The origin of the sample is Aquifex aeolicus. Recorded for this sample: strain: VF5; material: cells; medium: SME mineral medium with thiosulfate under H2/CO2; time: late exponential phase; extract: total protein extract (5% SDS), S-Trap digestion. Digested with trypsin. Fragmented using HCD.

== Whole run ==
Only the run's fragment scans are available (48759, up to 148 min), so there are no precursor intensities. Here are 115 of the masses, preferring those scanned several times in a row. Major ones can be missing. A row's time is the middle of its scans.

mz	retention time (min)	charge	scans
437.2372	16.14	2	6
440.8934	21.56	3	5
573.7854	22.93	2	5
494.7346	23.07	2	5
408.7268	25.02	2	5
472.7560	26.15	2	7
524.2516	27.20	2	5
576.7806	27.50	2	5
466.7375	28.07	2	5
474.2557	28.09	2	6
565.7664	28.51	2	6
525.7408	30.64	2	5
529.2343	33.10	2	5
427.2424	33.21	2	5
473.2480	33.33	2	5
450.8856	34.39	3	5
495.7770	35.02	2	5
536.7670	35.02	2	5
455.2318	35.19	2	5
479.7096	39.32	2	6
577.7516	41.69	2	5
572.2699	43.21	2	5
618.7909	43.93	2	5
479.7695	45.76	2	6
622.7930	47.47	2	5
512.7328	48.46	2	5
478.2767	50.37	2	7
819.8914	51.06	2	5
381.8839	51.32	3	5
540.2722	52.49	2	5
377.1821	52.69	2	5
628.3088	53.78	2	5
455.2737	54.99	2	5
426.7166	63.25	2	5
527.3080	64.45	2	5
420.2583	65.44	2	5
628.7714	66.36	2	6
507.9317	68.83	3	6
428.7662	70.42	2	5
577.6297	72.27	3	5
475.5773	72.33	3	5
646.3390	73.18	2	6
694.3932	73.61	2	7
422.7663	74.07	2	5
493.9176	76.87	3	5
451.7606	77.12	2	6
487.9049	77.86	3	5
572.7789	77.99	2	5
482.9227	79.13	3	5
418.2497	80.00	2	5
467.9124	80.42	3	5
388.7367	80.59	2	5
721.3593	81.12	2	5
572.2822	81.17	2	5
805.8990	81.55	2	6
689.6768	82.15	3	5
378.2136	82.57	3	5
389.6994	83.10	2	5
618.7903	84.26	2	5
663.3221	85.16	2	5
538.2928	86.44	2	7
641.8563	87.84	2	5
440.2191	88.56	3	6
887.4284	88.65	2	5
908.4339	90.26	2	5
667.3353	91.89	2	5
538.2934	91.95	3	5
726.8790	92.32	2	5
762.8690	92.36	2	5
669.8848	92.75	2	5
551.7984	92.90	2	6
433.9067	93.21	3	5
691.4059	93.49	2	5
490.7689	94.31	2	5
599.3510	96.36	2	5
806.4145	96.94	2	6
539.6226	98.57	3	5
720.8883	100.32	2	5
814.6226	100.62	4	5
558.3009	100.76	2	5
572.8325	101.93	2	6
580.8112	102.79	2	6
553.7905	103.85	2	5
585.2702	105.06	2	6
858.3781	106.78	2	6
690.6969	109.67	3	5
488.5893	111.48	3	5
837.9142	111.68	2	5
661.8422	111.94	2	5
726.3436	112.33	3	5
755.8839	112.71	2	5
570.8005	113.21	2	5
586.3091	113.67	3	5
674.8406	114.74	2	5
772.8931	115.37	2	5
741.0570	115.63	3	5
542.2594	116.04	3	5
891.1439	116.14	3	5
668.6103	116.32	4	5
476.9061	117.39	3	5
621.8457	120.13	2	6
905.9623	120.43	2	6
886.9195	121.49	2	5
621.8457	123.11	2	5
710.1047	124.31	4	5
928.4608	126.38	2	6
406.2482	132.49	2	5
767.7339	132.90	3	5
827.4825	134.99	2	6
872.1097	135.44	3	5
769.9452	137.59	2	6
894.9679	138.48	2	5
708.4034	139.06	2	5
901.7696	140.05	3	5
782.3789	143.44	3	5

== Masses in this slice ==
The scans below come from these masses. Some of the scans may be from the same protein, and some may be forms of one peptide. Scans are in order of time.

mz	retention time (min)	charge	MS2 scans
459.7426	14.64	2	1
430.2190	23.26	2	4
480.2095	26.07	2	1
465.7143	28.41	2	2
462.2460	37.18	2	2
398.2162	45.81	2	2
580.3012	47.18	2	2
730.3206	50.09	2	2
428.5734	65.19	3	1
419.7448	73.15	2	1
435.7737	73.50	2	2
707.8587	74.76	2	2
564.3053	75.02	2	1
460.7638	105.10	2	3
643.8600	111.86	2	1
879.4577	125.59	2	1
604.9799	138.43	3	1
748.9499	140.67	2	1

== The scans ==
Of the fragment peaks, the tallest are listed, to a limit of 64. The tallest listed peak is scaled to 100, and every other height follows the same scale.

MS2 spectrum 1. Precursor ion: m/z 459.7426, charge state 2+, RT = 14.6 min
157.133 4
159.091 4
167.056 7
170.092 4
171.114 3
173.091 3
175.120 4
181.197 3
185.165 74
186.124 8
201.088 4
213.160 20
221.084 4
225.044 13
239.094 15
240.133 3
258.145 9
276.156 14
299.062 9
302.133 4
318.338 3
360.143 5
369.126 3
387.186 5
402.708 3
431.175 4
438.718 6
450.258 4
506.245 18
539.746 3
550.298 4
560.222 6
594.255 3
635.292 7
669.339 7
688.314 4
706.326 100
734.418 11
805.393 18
What it could be:
* LVAETEEK | 0.99
Fragment matches: y2 at 276.156, y4 at 506.245, y5 at 635.292, y6 at 706.326, y7 at 805.393, b2 at 213.160, y2-H2O at 258.145, y3-H2O at 387.186, y6-H2O at 688.314, a2 at 185.165, int(VA) at 171.114, int(AE-CO) at 173.091, int(AE) at 201.088, int(AET) at 302.133, int(ETE) at 360.143, int(AETE) at 431.175

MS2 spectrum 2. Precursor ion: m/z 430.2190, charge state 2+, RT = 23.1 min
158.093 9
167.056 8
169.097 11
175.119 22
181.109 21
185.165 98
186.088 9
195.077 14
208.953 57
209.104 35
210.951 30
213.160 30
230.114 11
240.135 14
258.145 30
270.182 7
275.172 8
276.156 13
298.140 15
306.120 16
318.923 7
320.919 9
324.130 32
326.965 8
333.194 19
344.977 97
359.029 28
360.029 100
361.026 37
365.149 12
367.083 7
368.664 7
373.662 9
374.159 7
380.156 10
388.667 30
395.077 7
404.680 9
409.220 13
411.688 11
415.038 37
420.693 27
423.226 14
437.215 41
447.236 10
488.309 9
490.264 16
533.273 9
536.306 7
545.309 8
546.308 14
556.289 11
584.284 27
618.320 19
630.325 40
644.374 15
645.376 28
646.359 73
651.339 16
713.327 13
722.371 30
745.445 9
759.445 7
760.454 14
What it could be:
* HADIFEK | 0.99
Fragment matches: y2 at 276.156, y3 at 423.226, y4 at 536.306, y5 at 651.339, y6 at 722.371, b2 at 209.104, b3 at 324.130, b4 at 437.215, b5 at 584.284, b6 at 713.327, y2-H2O at 258.145, b3-H2O at 306.120, a2 at 181.109, a4 at 409.220, a5 at 556.289

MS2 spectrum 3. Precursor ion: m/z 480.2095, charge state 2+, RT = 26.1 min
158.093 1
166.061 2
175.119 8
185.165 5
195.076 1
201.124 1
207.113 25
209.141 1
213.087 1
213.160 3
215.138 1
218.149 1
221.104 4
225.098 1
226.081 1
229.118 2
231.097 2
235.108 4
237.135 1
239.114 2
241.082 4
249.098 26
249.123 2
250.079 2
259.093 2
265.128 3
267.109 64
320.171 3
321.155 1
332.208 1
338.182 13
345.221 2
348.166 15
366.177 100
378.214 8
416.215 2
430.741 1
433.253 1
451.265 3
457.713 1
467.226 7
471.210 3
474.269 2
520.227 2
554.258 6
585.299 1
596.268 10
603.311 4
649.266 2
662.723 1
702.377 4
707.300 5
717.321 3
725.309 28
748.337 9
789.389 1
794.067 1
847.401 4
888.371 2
What it could be:
* AYEEEYR | 0.99
Fragment matches: y1 at 175.119, y2 at 338.182, y3 at 467.226, y4 at 596.268, y5 at 725.309, y6 at 888.371, b2 at 235.108, y1-NH3 at 158.093, y2-H2O at 320.171, y2-NH3 at 321.155, y5-H2O at 707.300, a2 at 207.113

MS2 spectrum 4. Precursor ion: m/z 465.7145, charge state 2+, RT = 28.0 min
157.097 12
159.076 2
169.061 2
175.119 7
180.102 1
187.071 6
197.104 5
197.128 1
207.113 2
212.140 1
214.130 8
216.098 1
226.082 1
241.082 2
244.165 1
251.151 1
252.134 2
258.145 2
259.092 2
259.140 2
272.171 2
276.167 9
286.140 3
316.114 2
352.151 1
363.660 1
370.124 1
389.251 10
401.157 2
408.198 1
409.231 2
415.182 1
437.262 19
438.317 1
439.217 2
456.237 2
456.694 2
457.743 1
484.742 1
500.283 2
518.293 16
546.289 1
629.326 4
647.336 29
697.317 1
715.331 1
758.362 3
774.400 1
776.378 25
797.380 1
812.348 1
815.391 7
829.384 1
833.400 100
What it could be:
* TNEFYEK | 0.90
Fragment matches: y3 at 439.217, y5 at 715.331, y6 at 829.384, y6++ at 415.182, b2 at 216.098, y2-H2O at 258.145, y5-H2O at 697.317, y6-NH3 at 812.348

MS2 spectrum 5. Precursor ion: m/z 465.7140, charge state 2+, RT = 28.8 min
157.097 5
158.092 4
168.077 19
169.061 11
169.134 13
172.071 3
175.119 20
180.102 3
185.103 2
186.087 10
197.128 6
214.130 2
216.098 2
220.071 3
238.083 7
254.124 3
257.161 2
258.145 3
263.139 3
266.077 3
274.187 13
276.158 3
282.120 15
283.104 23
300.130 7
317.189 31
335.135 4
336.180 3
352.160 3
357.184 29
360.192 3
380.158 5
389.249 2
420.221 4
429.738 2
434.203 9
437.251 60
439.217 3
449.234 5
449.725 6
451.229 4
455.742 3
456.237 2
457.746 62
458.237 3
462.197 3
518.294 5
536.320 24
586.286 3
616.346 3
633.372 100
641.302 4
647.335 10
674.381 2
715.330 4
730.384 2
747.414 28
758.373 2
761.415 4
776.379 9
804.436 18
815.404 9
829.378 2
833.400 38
The same precursor as scan 4. Recurring here: scan 4's b2, y3, y5 and y6.
What it could be:
* TNEFYEK | 0.90
Fragment matches: y2 at 276.158, y3 at 439.217, y4 at 586.286, y5 at 715.330, y6 at 829.378, b2 at 216.098, y2-H2O at 258.145

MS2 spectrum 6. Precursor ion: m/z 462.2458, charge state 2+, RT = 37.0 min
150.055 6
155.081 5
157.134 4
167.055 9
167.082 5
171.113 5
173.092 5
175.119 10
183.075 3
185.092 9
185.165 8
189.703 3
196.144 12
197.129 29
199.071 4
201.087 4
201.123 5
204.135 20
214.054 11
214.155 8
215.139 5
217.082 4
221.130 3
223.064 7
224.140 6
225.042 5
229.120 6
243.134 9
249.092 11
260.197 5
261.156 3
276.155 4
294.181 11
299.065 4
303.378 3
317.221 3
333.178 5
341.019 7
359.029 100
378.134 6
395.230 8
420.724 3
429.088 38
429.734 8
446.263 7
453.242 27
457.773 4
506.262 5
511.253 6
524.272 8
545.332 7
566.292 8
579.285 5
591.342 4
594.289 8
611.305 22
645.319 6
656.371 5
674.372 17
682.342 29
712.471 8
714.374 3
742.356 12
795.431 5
What it could be:
* QLASETFK | 0.99
Fragment matches: y2 at 294.181, y3 at 395.230, y4 at 524.272, y5 at 611.305, y6 at 682.342, y7 at 795.431, y4-H2O at 506.262, b2-H2O at 224.140, b5-H2O at 511.253, a2 at 214.155, precursor-H2O++ at 453.242
Probably mixed in: TM(+15.99)EVLEGK [z=2] - y2 at 204.135, b2 at 249.092, y3 at 333.178, b3 at 378.134, y4 at 446.263, y5 at 545.332, y6 at 674.372

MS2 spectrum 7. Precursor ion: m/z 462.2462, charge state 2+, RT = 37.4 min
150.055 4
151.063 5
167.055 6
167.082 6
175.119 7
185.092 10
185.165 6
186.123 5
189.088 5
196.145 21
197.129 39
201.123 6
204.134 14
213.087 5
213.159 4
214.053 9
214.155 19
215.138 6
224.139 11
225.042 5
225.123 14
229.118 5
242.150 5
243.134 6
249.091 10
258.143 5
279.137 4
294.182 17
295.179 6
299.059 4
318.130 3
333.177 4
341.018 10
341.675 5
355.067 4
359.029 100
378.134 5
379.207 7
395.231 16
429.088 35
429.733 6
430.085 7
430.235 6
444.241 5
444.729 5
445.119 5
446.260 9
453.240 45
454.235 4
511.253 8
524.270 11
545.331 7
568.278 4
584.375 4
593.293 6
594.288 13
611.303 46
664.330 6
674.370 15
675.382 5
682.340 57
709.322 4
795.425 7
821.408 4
The same precursor as scan 6 and at about the same time. The peaks in common include that scan's y2, y3, y4, y5, y6 and y7.
What it could be:
* QLASETFK | 0.99
Fragment matches: y2 at 294.182, y3 at 395.231, y4 at 524.270, y5 at 611.303, y6 at 682.340, y6++ at 341.675, y7 at 795.425, b2 at 242.150, y5-H2O at 593.293, y6-H2O at 664.330, b2-H2O at 224.139, b2-NH3 at 225.123, b3-H2O at 295.179, b5-H2O at 511.253, a2 at 214.155, precursor-H2O++ at 453.240, int(SET) at 318.130
Probably mixed in: TM(+15.99)EVLEGK [z=2] - y2 at 204.134, b2 at 249.091, y3 at 333.177, b3 at 378.134, y4 at 446.260, y5 at 545.331, y6 at 674.370, y7 at 821.408

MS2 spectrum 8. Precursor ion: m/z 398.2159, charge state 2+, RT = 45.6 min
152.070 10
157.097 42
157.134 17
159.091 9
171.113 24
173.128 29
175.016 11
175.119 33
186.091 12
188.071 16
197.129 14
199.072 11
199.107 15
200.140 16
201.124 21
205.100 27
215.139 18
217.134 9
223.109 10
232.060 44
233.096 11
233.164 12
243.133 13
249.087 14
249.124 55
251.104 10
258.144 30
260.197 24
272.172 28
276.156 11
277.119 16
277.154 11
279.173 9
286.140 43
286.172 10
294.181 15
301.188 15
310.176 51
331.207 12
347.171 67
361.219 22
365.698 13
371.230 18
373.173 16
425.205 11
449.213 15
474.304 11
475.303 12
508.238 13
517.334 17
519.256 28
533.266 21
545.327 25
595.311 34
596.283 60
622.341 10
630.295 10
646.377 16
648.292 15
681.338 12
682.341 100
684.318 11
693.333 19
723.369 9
What it could be:
* ISGLDYK | 0.98
Fragment matches: y2 at 310.176, y3 at 425.205, y5 at 595.311, y6 at 682.341, b2 at 201.124, b3 at 258.144, b4 at 371.230, a2 at 173.128, int(GLD) at 286.140, int(SGLD) at 373.173

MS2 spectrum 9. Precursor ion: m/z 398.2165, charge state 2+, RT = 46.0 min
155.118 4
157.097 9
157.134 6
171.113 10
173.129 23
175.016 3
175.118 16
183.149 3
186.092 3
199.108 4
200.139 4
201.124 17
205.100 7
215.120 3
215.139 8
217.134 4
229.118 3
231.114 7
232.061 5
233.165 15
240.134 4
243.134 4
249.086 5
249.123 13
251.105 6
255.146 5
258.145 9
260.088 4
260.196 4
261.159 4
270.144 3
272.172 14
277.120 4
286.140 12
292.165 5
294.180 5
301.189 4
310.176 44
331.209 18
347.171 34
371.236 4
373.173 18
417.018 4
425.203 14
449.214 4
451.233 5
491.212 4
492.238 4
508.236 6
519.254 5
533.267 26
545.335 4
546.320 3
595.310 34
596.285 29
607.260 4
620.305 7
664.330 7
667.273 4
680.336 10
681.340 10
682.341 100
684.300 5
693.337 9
Same precursor as scan 8 and at about the same time. Recurring here: scan 8's b2, b3, y2, y3, y5 and y6.
What it could be:
* ISGLDYK | 0.99
Fragment matches: y2 at 310.176, y3 at 425.203, y5 at 595.310, y6 at 682.341, b2 at 201.124, b3 at 258.145, y2-H2O at 292.165, y6-H2O at 664.330, b3-H2O at 240.134, a2 at 173.129, int(GLD) at 286.140, int(SGLD) at 373.173

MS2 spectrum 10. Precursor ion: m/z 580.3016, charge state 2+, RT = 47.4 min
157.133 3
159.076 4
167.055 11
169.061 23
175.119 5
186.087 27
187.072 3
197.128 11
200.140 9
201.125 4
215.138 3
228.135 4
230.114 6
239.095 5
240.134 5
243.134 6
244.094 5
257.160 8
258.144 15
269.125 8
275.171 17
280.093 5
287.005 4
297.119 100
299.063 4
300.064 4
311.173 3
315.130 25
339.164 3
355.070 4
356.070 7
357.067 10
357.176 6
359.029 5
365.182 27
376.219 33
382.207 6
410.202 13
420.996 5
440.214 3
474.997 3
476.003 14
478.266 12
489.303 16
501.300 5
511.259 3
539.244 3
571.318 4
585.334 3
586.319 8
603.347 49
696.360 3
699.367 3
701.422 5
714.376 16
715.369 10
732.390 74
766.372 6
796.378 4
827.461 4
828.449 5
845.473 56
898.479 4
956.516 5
What it could be:
* EGQLENLTQK | 0.99
Fragment matches: y2 at 275.171, y3 at 376.219, y4 at 489.303, y5 at 603.347, y6 at 732.390, y7 at 845.473, b2 at 187.072, b3 at 315.130, y2-H2O at 257.160, y2-NH3 at 258.144, y5-H2O at 585.334, y5-NH3 at 586.319, y6-H2O at 714.376, y6-NH3 at 715.369, y7-H2O at 827.461, y7-NH3 at 828.449, y8-H2O++ at 478.266, b2-H2O at 169.061, b3-H2O at 297.119, b4-H2O at 410.202, b5-H2O at 539.244, b7-H2O at 766.372, a2 at 159.076, int(GQ) at 186.087, int(LT-H2O) at 197.128, int(NL-CO) at 200.140, int(LT) at 215.138, int(NL) at 228.135, int(TQ) at 230.114, int(LE) at 243.134, int(EN) at 244.094, int(LEN-H2O) at 339.164, int(LEN) at 357.176

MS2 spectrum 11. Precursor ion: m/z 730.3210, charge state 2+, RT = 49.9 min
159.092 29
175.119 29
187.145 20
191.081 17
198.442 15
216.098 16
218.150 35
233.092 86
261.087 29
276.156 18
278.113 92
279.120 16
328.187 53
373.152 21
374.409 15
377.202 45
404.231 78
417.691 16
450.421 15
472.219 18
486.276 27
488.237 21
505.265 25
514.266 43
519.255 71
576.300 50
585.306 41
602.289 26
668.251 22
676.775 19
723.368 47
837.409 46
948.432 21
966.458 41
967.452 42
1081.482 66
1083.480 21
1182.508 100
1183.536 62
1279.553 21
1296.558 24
What it could be:
* YNTDENFAQTEK | 0.99
Fragment matches: y2 at 276.156, y3 at 377.202, y4 at 505.265, y5 at 576.300, y6 at 723.368, y7 at 837.409, y8 at 966.458, y9 at 1081.482, y11 at 1296.558, b2 at 278.113, y4-NH3 at 488.237, y8-H2O at 948.432, y11-NH3 at 1279.553, b2-NH3 at 261.087, int(NT) at 216.098

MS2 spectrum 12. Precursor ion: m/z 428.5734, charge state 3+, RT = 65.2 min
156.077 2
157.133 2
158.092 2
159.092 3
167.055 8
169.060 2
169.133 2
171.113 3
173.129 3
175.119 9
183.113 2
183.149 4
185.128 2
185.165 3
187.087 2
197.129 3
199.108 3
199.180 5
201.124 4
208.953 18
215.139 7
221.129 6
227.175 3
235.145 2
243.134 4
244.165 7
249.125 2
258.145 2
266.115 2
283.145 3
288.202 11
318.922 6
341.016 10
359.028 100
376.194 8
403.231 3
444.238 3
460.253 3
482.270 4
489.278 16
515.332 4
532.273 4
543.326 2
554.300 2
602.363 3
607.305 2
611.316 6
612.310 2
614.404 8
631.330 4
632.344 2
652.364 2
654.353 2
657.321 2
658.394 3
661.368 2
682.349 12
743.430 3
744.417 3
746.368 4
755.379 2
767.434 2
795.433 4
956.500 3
What it could be:
* RIPDEAILSNR | 0.99
Fragment matches: y1 at 175.119, y3 at 376.194, y4 at 489.278, y5 at 602.363, b4 at 482.270, b5 at 611.316, b6 at 682.349, b7 at 795.433, y1-NH3 at 158.092, a6 at 654.353

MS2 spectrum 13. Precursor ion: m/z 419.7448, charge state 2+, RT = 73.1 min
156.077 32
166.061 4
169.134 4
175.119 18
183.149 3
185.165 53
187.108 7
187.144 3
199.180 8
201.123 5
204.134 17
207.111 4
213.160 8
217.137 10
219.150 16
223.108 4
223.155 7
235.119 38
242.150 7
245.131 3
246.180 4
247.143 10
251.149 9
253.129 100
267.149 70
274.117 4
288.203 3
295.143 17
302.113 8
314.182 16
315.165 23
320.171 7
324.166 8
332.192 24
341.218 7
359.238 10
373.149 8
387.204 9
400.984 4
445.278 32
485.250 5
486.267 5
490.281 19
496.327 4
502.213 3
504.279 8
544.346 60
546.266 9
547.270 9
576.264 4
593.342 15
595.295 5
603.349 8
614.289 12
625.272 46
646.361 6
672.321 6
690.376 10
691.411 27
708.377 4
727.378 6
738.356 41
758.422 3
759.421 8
What it could be:
* FFVIQGK | 0.99
Fragment matches: y2 at 204.134, y3 at 332.192, y4 at 445.278, y5 at 544.346, y6 at 691.411, b2 at 295.143, y2-NH3 at 187.108, y3-H2O at 314.182, y3-NH3 at 315.165, a2 at 267.149, int(VIQ) at 341.218

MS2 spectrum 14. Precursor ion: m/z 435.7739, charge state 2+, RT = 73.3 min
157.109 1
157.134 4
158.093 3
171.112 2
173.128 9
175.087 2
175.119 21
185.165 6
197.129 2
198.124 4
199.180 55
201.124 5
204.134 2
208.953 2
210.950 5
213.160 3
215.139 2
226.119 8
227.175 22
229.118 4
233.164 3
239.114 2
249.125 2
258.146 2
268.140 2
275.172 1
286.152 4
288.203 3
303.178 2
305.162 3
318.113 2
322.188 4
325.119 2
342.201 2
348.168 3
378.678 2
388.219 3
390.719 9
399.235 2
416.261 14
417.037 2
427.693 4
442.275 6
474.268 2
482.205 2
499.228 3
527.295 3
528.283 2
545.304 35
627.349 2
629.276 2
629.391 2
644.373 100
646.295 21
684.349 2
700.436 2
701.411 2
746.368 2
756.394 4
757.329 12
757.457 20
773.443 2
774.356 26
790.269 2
What it could be:
* LLVELQR | 0.99
Fragment matches: y1 at 175.119, y2 at 303.178, y3 at 416.261, y4 at 545.304, y5 at 644.373, y6 at 757.457, b2 at 227.175, y1-H2O at 157.109, y1-NH3 at 158.093, y2-NH3 at 286.152, y3-NH3 at 399.235, y4-H2O at 527.295, y4-NH3 at 528.283, y5-NH3 at 627.349, a2 at 199.180, int(LV-CO) at 185.165, int(VE-CO) at 201.124, int(LV) at 213.160, int(VE) at 229.118, int(LVE) at 342.201

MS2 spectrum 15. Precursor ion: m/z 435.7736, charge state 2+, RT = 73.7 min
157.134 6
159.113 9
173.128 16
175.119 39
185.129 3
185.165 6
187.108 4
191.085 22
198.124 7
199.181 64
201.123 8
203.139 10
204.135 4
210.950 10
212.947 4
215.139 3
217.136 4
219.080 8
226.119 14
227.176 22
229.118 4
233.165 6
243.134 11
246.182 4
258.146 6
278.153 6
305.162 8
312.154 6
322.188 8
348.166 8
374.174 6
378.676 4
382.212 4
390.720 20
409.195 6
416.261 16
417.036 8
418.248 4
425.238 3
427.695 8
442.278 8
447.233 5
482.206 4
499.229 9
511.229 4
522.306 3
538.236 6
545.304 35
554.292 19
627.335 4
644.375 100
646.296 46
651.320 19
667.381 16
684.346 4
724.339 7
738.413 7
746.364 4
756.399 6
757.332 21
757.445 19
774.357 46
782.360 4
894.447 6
Same precursor as scan 14 and at about the same time. Recurring here: that scan's b2, y1, y3, y4 and y5.
What it could be:
* LLVELQR | 0.98
Fragment matches: y1 at 175.119, y3 at 416.261, y4 at 545.304, y5 at 644.375, b2 at 227.176, a2 at 199.181
Probably mixed in: SMLEMMK [z=2] - b2 at 219.080, y2 at 278.153, y3 at 409.195, y4 at 538.236, y5 at 651.320, y6 at 782.360

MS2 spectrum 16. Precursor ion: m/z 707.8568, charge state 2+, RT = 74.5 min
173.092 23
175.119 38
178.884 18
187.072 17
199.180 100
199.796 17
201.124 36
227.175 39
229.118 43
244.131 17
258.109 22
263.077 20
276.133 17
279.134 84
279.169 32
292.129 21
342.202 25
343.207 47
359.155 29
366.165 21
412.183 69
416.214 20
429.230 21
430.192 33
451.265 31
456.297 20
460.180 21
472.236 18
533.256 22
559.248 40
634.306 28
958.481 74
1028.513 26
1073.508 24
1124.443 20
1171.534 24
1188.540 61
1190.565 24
What it could be:
* LLDDPNLTQEEK | 0.90
Fragment matches: y4 at 533.256, y5 at 634.306, y8 at 958.481, y9 at 1073.508, y10 at 1188.540, b2 at 227.175, b3 at 342.202, a2 at 199.180, int(TQE) at 359.155, int(LTQE) at 472.236

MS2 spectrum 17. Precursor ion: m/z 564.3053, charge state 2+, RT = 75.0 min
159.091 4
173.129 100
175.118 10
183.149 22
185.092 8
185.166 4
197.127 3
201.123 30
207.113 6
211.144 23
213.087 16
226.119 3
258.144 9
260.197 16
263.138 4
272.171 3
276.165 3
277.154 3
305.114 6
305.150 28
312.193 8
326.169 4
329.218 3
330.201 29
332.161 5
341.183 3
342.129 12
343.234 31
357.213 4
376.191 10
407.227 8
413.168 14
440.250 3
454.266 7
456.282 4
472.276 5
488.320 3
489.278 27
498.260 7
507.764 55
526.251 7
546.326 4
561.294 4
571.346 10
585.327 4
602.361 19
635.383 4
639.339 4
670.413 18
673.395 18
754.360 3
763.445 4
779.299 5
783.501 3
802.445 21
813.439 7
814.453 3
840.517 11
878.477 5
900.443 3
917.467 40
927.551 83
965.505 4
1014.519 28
Against scan 12, this peptide measures about 156.10 Da lighter. Recurring here: scan 12's y1, y3, y4 and y5. Shifted by that mass: that scan's b4 to 326.169 (b3 here), b6 to 526.251 (b5 here), b7 to 639.339 (b6 here).
What it could be:
* IPDEAILSNR | 0.99
Fragment matches: y1 at 175.118, y3 at 376.191, y4 at 489.278, y5 at 602.361, y6 at 673.395, y7 at 802.445, y8 at 917.467, y9 at 1014.519, y9++ at 507.764, b2 at 211.144, b3 at 326.169, b5 at 526.251, b6 at 639.339, y8-NH3 at 900.443, a2 at 183.149, int(PDE) at 342.129, int(PDEA) at 413.168
Probably mixed in: TVSGLVVEPVK [z=2] - b2 at 201.123, y3 at 343.234, y4 at 472.276, y5 at 571.346, y6 at 670.413, y7 at 783.501, y8 at 840.517, y9 at 927.551

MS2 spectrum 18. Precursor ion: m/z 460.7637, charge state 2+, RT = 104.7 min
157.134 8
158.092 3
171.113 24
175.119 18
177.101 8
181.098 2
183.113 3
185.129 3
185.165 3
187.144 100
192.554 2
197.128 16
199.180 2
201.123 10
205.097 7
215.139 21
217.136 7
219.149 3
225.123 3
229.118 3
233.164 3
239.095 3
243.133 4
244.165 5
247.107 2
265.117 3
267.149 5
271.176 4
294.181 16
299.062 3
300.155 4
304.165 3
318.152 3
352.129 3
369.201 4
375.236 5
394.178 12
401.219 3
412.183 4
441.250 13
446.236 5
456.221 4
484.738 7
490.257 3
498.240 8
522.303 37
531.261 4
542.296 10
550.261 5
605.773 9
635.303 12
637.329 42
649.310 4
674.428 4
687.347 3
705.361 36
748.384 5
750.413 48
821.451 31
What it could be:
* VALDFSLR | 0.99
Fragment matches: y1 at 175.119, y3 at 375.236, y4 at 522.303, y5 at 637.329, y6 at 750.413, y7 at 821.451, b2 at 171.113, y1-NH3 at 158.092, y2-NH3 at 271.176
Probably mixed in: EIGFVPTMGYLHEGHR [z=4] - b2 at 243.133, b3 at 300.155, y3 at 369.201, y4 at 498.240, y5 at 635.303, y6 at 748.384

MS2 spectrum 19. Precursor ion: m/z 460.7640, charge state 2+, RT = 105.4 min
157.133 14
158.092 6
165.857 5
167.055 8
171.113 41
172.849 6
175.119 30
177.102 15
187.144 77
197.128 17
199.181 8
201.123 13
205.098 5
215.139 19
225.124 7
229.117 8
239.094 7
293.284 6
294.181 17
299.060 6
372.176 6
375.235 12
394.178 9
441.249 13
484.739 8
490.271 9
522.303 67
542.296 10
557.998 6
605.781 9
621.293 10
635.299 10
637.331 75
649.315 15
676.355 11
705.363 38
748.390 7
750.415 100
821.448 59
Same precursor as scan 18. Recurring here: scan 18's b2, y1, y3, y4, y5, y6 and y7.
What it could be:
* VALDFSLR | 0.99
Fragment matches: y1 at 175.119, y3 at 375.235, y4 at 522.303, y5 at 637.331, y6 at 750.415, y7 at 821.448, b2 at 171.113, y1-NH3 at 158.092, int(SL) at 201.123, int(LD) at 229.117

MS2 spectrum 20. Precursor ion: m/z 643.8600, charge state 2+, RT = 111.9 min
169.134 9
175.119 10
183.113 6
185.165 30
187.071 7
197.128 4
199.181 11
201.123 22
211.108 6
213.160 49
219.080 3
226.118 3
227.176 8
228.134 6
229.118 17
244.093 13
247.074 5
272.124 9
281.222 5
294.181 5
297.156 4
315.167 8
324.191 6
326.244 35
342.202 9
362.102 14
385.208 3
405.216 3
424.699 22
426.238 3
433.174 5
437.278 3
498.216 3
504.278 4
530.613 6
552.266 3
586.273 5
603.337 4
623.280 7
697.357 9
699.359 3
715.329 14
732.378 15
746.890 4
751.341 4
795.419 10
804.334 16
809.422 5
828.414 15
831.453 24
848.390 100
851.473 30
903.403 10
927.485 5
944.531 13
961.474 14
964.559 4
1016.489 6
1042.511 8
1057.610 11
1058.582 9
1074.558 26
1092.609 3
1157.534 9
What it could be:
* VILLPQGEFDR | 0.99
Fragment matches: y1 at 175.119, y5 at 623.280, y6 at 751.341, y7 at 848.390, y7++ at 424.699, y8 at 961.474, y9 at 1074.558, b2 at 213.160, b3 at 326.244, a2 at 185.165, int(GE) at 187.071, int(IL-CO) at 199.181, int(PQ) at 226.118, int(IL) at 227.176
Probably mixed in: MDDVIYEEFK [z=2] - b2 at 247.074, y2 at 294.181, b3 at 362.102, y4 at 552.266, y5 at 715.329, y6 at 828.414, y7 at 927.485, y8 at 1042.511, y9 at 1157.534

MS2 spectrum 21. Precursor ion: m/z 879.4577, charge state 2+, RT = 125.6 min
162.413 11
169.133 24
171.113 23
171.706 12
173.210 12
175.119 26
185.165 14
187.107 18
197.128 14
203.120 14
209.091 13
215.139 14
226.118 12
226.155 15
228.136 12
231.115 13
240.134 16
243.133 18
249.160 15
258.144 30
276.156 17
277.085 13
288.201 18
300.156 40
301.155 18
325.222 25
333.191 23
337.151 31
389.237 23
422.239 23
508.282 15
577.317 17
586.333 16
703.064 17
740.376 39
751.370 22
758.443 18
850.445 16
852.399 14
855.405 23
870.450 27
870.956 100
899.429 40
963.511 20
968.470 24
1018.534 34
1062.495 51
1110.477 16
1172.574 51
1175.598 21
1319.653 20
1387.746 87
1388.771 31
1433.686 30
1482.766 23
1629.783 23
What it could be:
* KPVNFGFLDYSTLEK | 0.99
Fragment matches: y2 at 276.156, y3 at 389.237, y5 at 577.317, y6 at 740.376, y7 at 855.405, y10 at 1172.574, y11 at 1319.653, y12 at 1433.686, b2 at 226.155, b3 at 325.222, b5 at 586.333, b9 at 1018.534, b13 at 1482.766, y2-H2O at 258.144, b4-NH3 at 422.239, precursor-H2O++ at 870.450, precursor-NH3++ at 870.956

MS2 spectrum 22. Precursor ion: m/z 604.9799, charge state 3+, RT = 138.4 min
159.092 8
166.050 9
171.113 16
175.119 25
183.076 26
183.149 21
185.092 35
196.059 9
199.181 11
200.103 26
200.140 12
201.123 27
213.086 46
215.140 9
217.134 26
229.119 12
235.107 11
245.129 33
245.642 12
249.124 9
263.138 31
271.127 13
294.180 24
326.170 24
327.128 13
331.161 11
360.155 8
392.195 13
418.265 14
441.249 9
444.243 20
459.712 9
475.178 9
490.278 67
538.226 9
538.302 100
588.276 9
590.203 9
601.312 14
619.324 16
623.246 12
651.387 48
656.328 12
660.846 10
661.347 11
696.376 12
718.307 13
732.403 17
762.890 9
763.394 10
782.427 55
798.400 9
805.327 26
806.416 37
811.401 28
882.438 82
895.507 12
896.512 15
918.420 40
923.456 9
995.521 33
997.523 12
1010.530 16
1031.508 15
What it could be:
* ISKDPDFDLMLPFFK | 0.99
Fragment matches: y2 at 294.180, y3 at 441.249, y4 at 538.302, y5 at 651.387, y6 at 782.427, y7 at 895.507, y8 at 1010.530, b2 at 201.123, b4 at 444.243, b6 at 656.328, b8 at 918.420, b8++ at 459.712, b9 at 1031.508, y13-NH3++ at 798.400, int(SKD) at 331.161, int(PDF) at 360.155, int(PFF) at 392.195, int(DPDF) at 475.178

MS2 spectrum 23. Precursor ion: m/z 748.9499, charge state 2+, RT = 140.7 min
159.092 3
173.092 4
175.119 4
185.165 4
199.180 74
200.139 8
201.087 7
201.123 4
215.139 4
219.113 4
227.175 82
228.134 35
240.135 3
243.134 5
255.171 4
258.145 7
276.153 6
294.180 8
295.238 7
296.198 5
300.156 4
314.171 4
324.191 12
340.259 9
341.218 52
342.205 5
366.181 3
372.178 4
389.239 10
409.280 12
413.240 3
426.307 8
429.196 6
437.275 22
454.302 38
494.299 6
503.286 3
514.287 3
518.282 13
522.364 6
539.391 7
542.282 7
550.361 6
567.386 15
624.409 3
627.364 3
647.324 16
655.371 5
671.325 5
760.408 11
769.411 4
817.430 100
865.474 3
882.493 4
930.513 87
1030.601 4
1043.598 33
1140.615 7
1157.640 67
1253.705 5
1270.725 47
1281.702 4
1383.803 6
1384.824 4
What it could be:
* ILINLLGLEELEK | 0.99
Fragment matches: y2 at 276.153, y3 at 389.239, y4 at 518.282, y5 at 647.324, y6 at 760.408, y7 at 817.430, y8 at 930.513, y9 at 1043.598, y10 at 1157.640, y11 at 1270.725, y12 at 1383.803, b2 at 227.175, b3 at 340.259, b4 at 454.302, b5 at 567.386, y2-H2O at 258.145, y10-NH3 at 1140.615, y11-NH3 at 1253.705, b4-NH3 at 437.275, b5-NH3 at 550.361, a2 at 199.180, a4 at 426.307, a5 at 539.391, int(IN-CO) at 200.139, int(LE-CO) at 215.139, int(IN) at 228.134, int(LE) at 243.134, int(GLE) at 300.156, int(LIN) at 341.218, int(LEE) at 372.178, int(LGLE) at 413.240, int(GLEE) at 429.196

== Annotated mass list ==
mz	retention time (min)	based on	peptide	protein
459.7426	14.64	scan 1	LVAETEEK	rad50
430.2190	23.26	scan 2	HADIFEK	Gluconokinase (O66641)
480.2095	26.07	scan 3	AYEEEYR	Gluconokinase (O66641)
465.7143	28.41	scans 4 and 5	TNEFYEK	Gluconokinase (O66641)
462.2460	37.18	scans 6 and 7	QLASETFK	rad50
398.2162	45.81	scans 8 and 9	ISGLDYK	rad50
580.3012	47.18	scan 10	EGQLENLTQK	rad50
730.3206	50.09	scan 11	YNTDENFAQTEK	Gluconokinase (O66641)
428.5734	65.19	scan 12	RIPDEAILSNR	Gluconokinase (O66641)
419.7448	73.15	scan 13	FFVIQGK	rad50
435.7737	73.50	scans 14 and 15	LLVELQR	rad50
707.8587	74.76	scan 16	LLDDPNLTQEEK	Gluconokinase (O66641)
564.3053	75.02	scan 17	IPDEAILSNR	Gluconokinase (O66641)
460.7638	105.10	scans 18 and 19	VALDFSLR	rad50
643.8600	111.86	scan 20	VILLPQGEFDR	rad50
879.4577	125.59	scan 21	KPVNFGFLDYSTLEK	Gluconokinase (O66641)
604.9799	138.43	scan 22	ISKDPDFDLMLPFFK	Gluconokinase (O66641)
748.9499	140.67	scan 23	ILINLLGLEELEK	rad50

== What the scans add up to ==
- Scans 1, 6, 7, 8, 9, 10, 13, 14, 15, 18, 19, 20 and 23: 9 peptides of Probable DNA double-strand break repair Rad50 ATPase (rad50, O67124). These scans cover residues 27-33, 75-82, 124-130, 135-145, 156-168, 171-178, 389-396, 418-424 and 433-442 of its 978 residues.
- Scans 2, 3, 4, 5, 11, 12, 16, 17, 21 and 22: 9 peptides of Gluconokinase (aq_288, O66641). These scans cover residues 35-49, 99-109, 146-157, 175-188, 253-259, 261-275 and 289-300 of its 322 residues.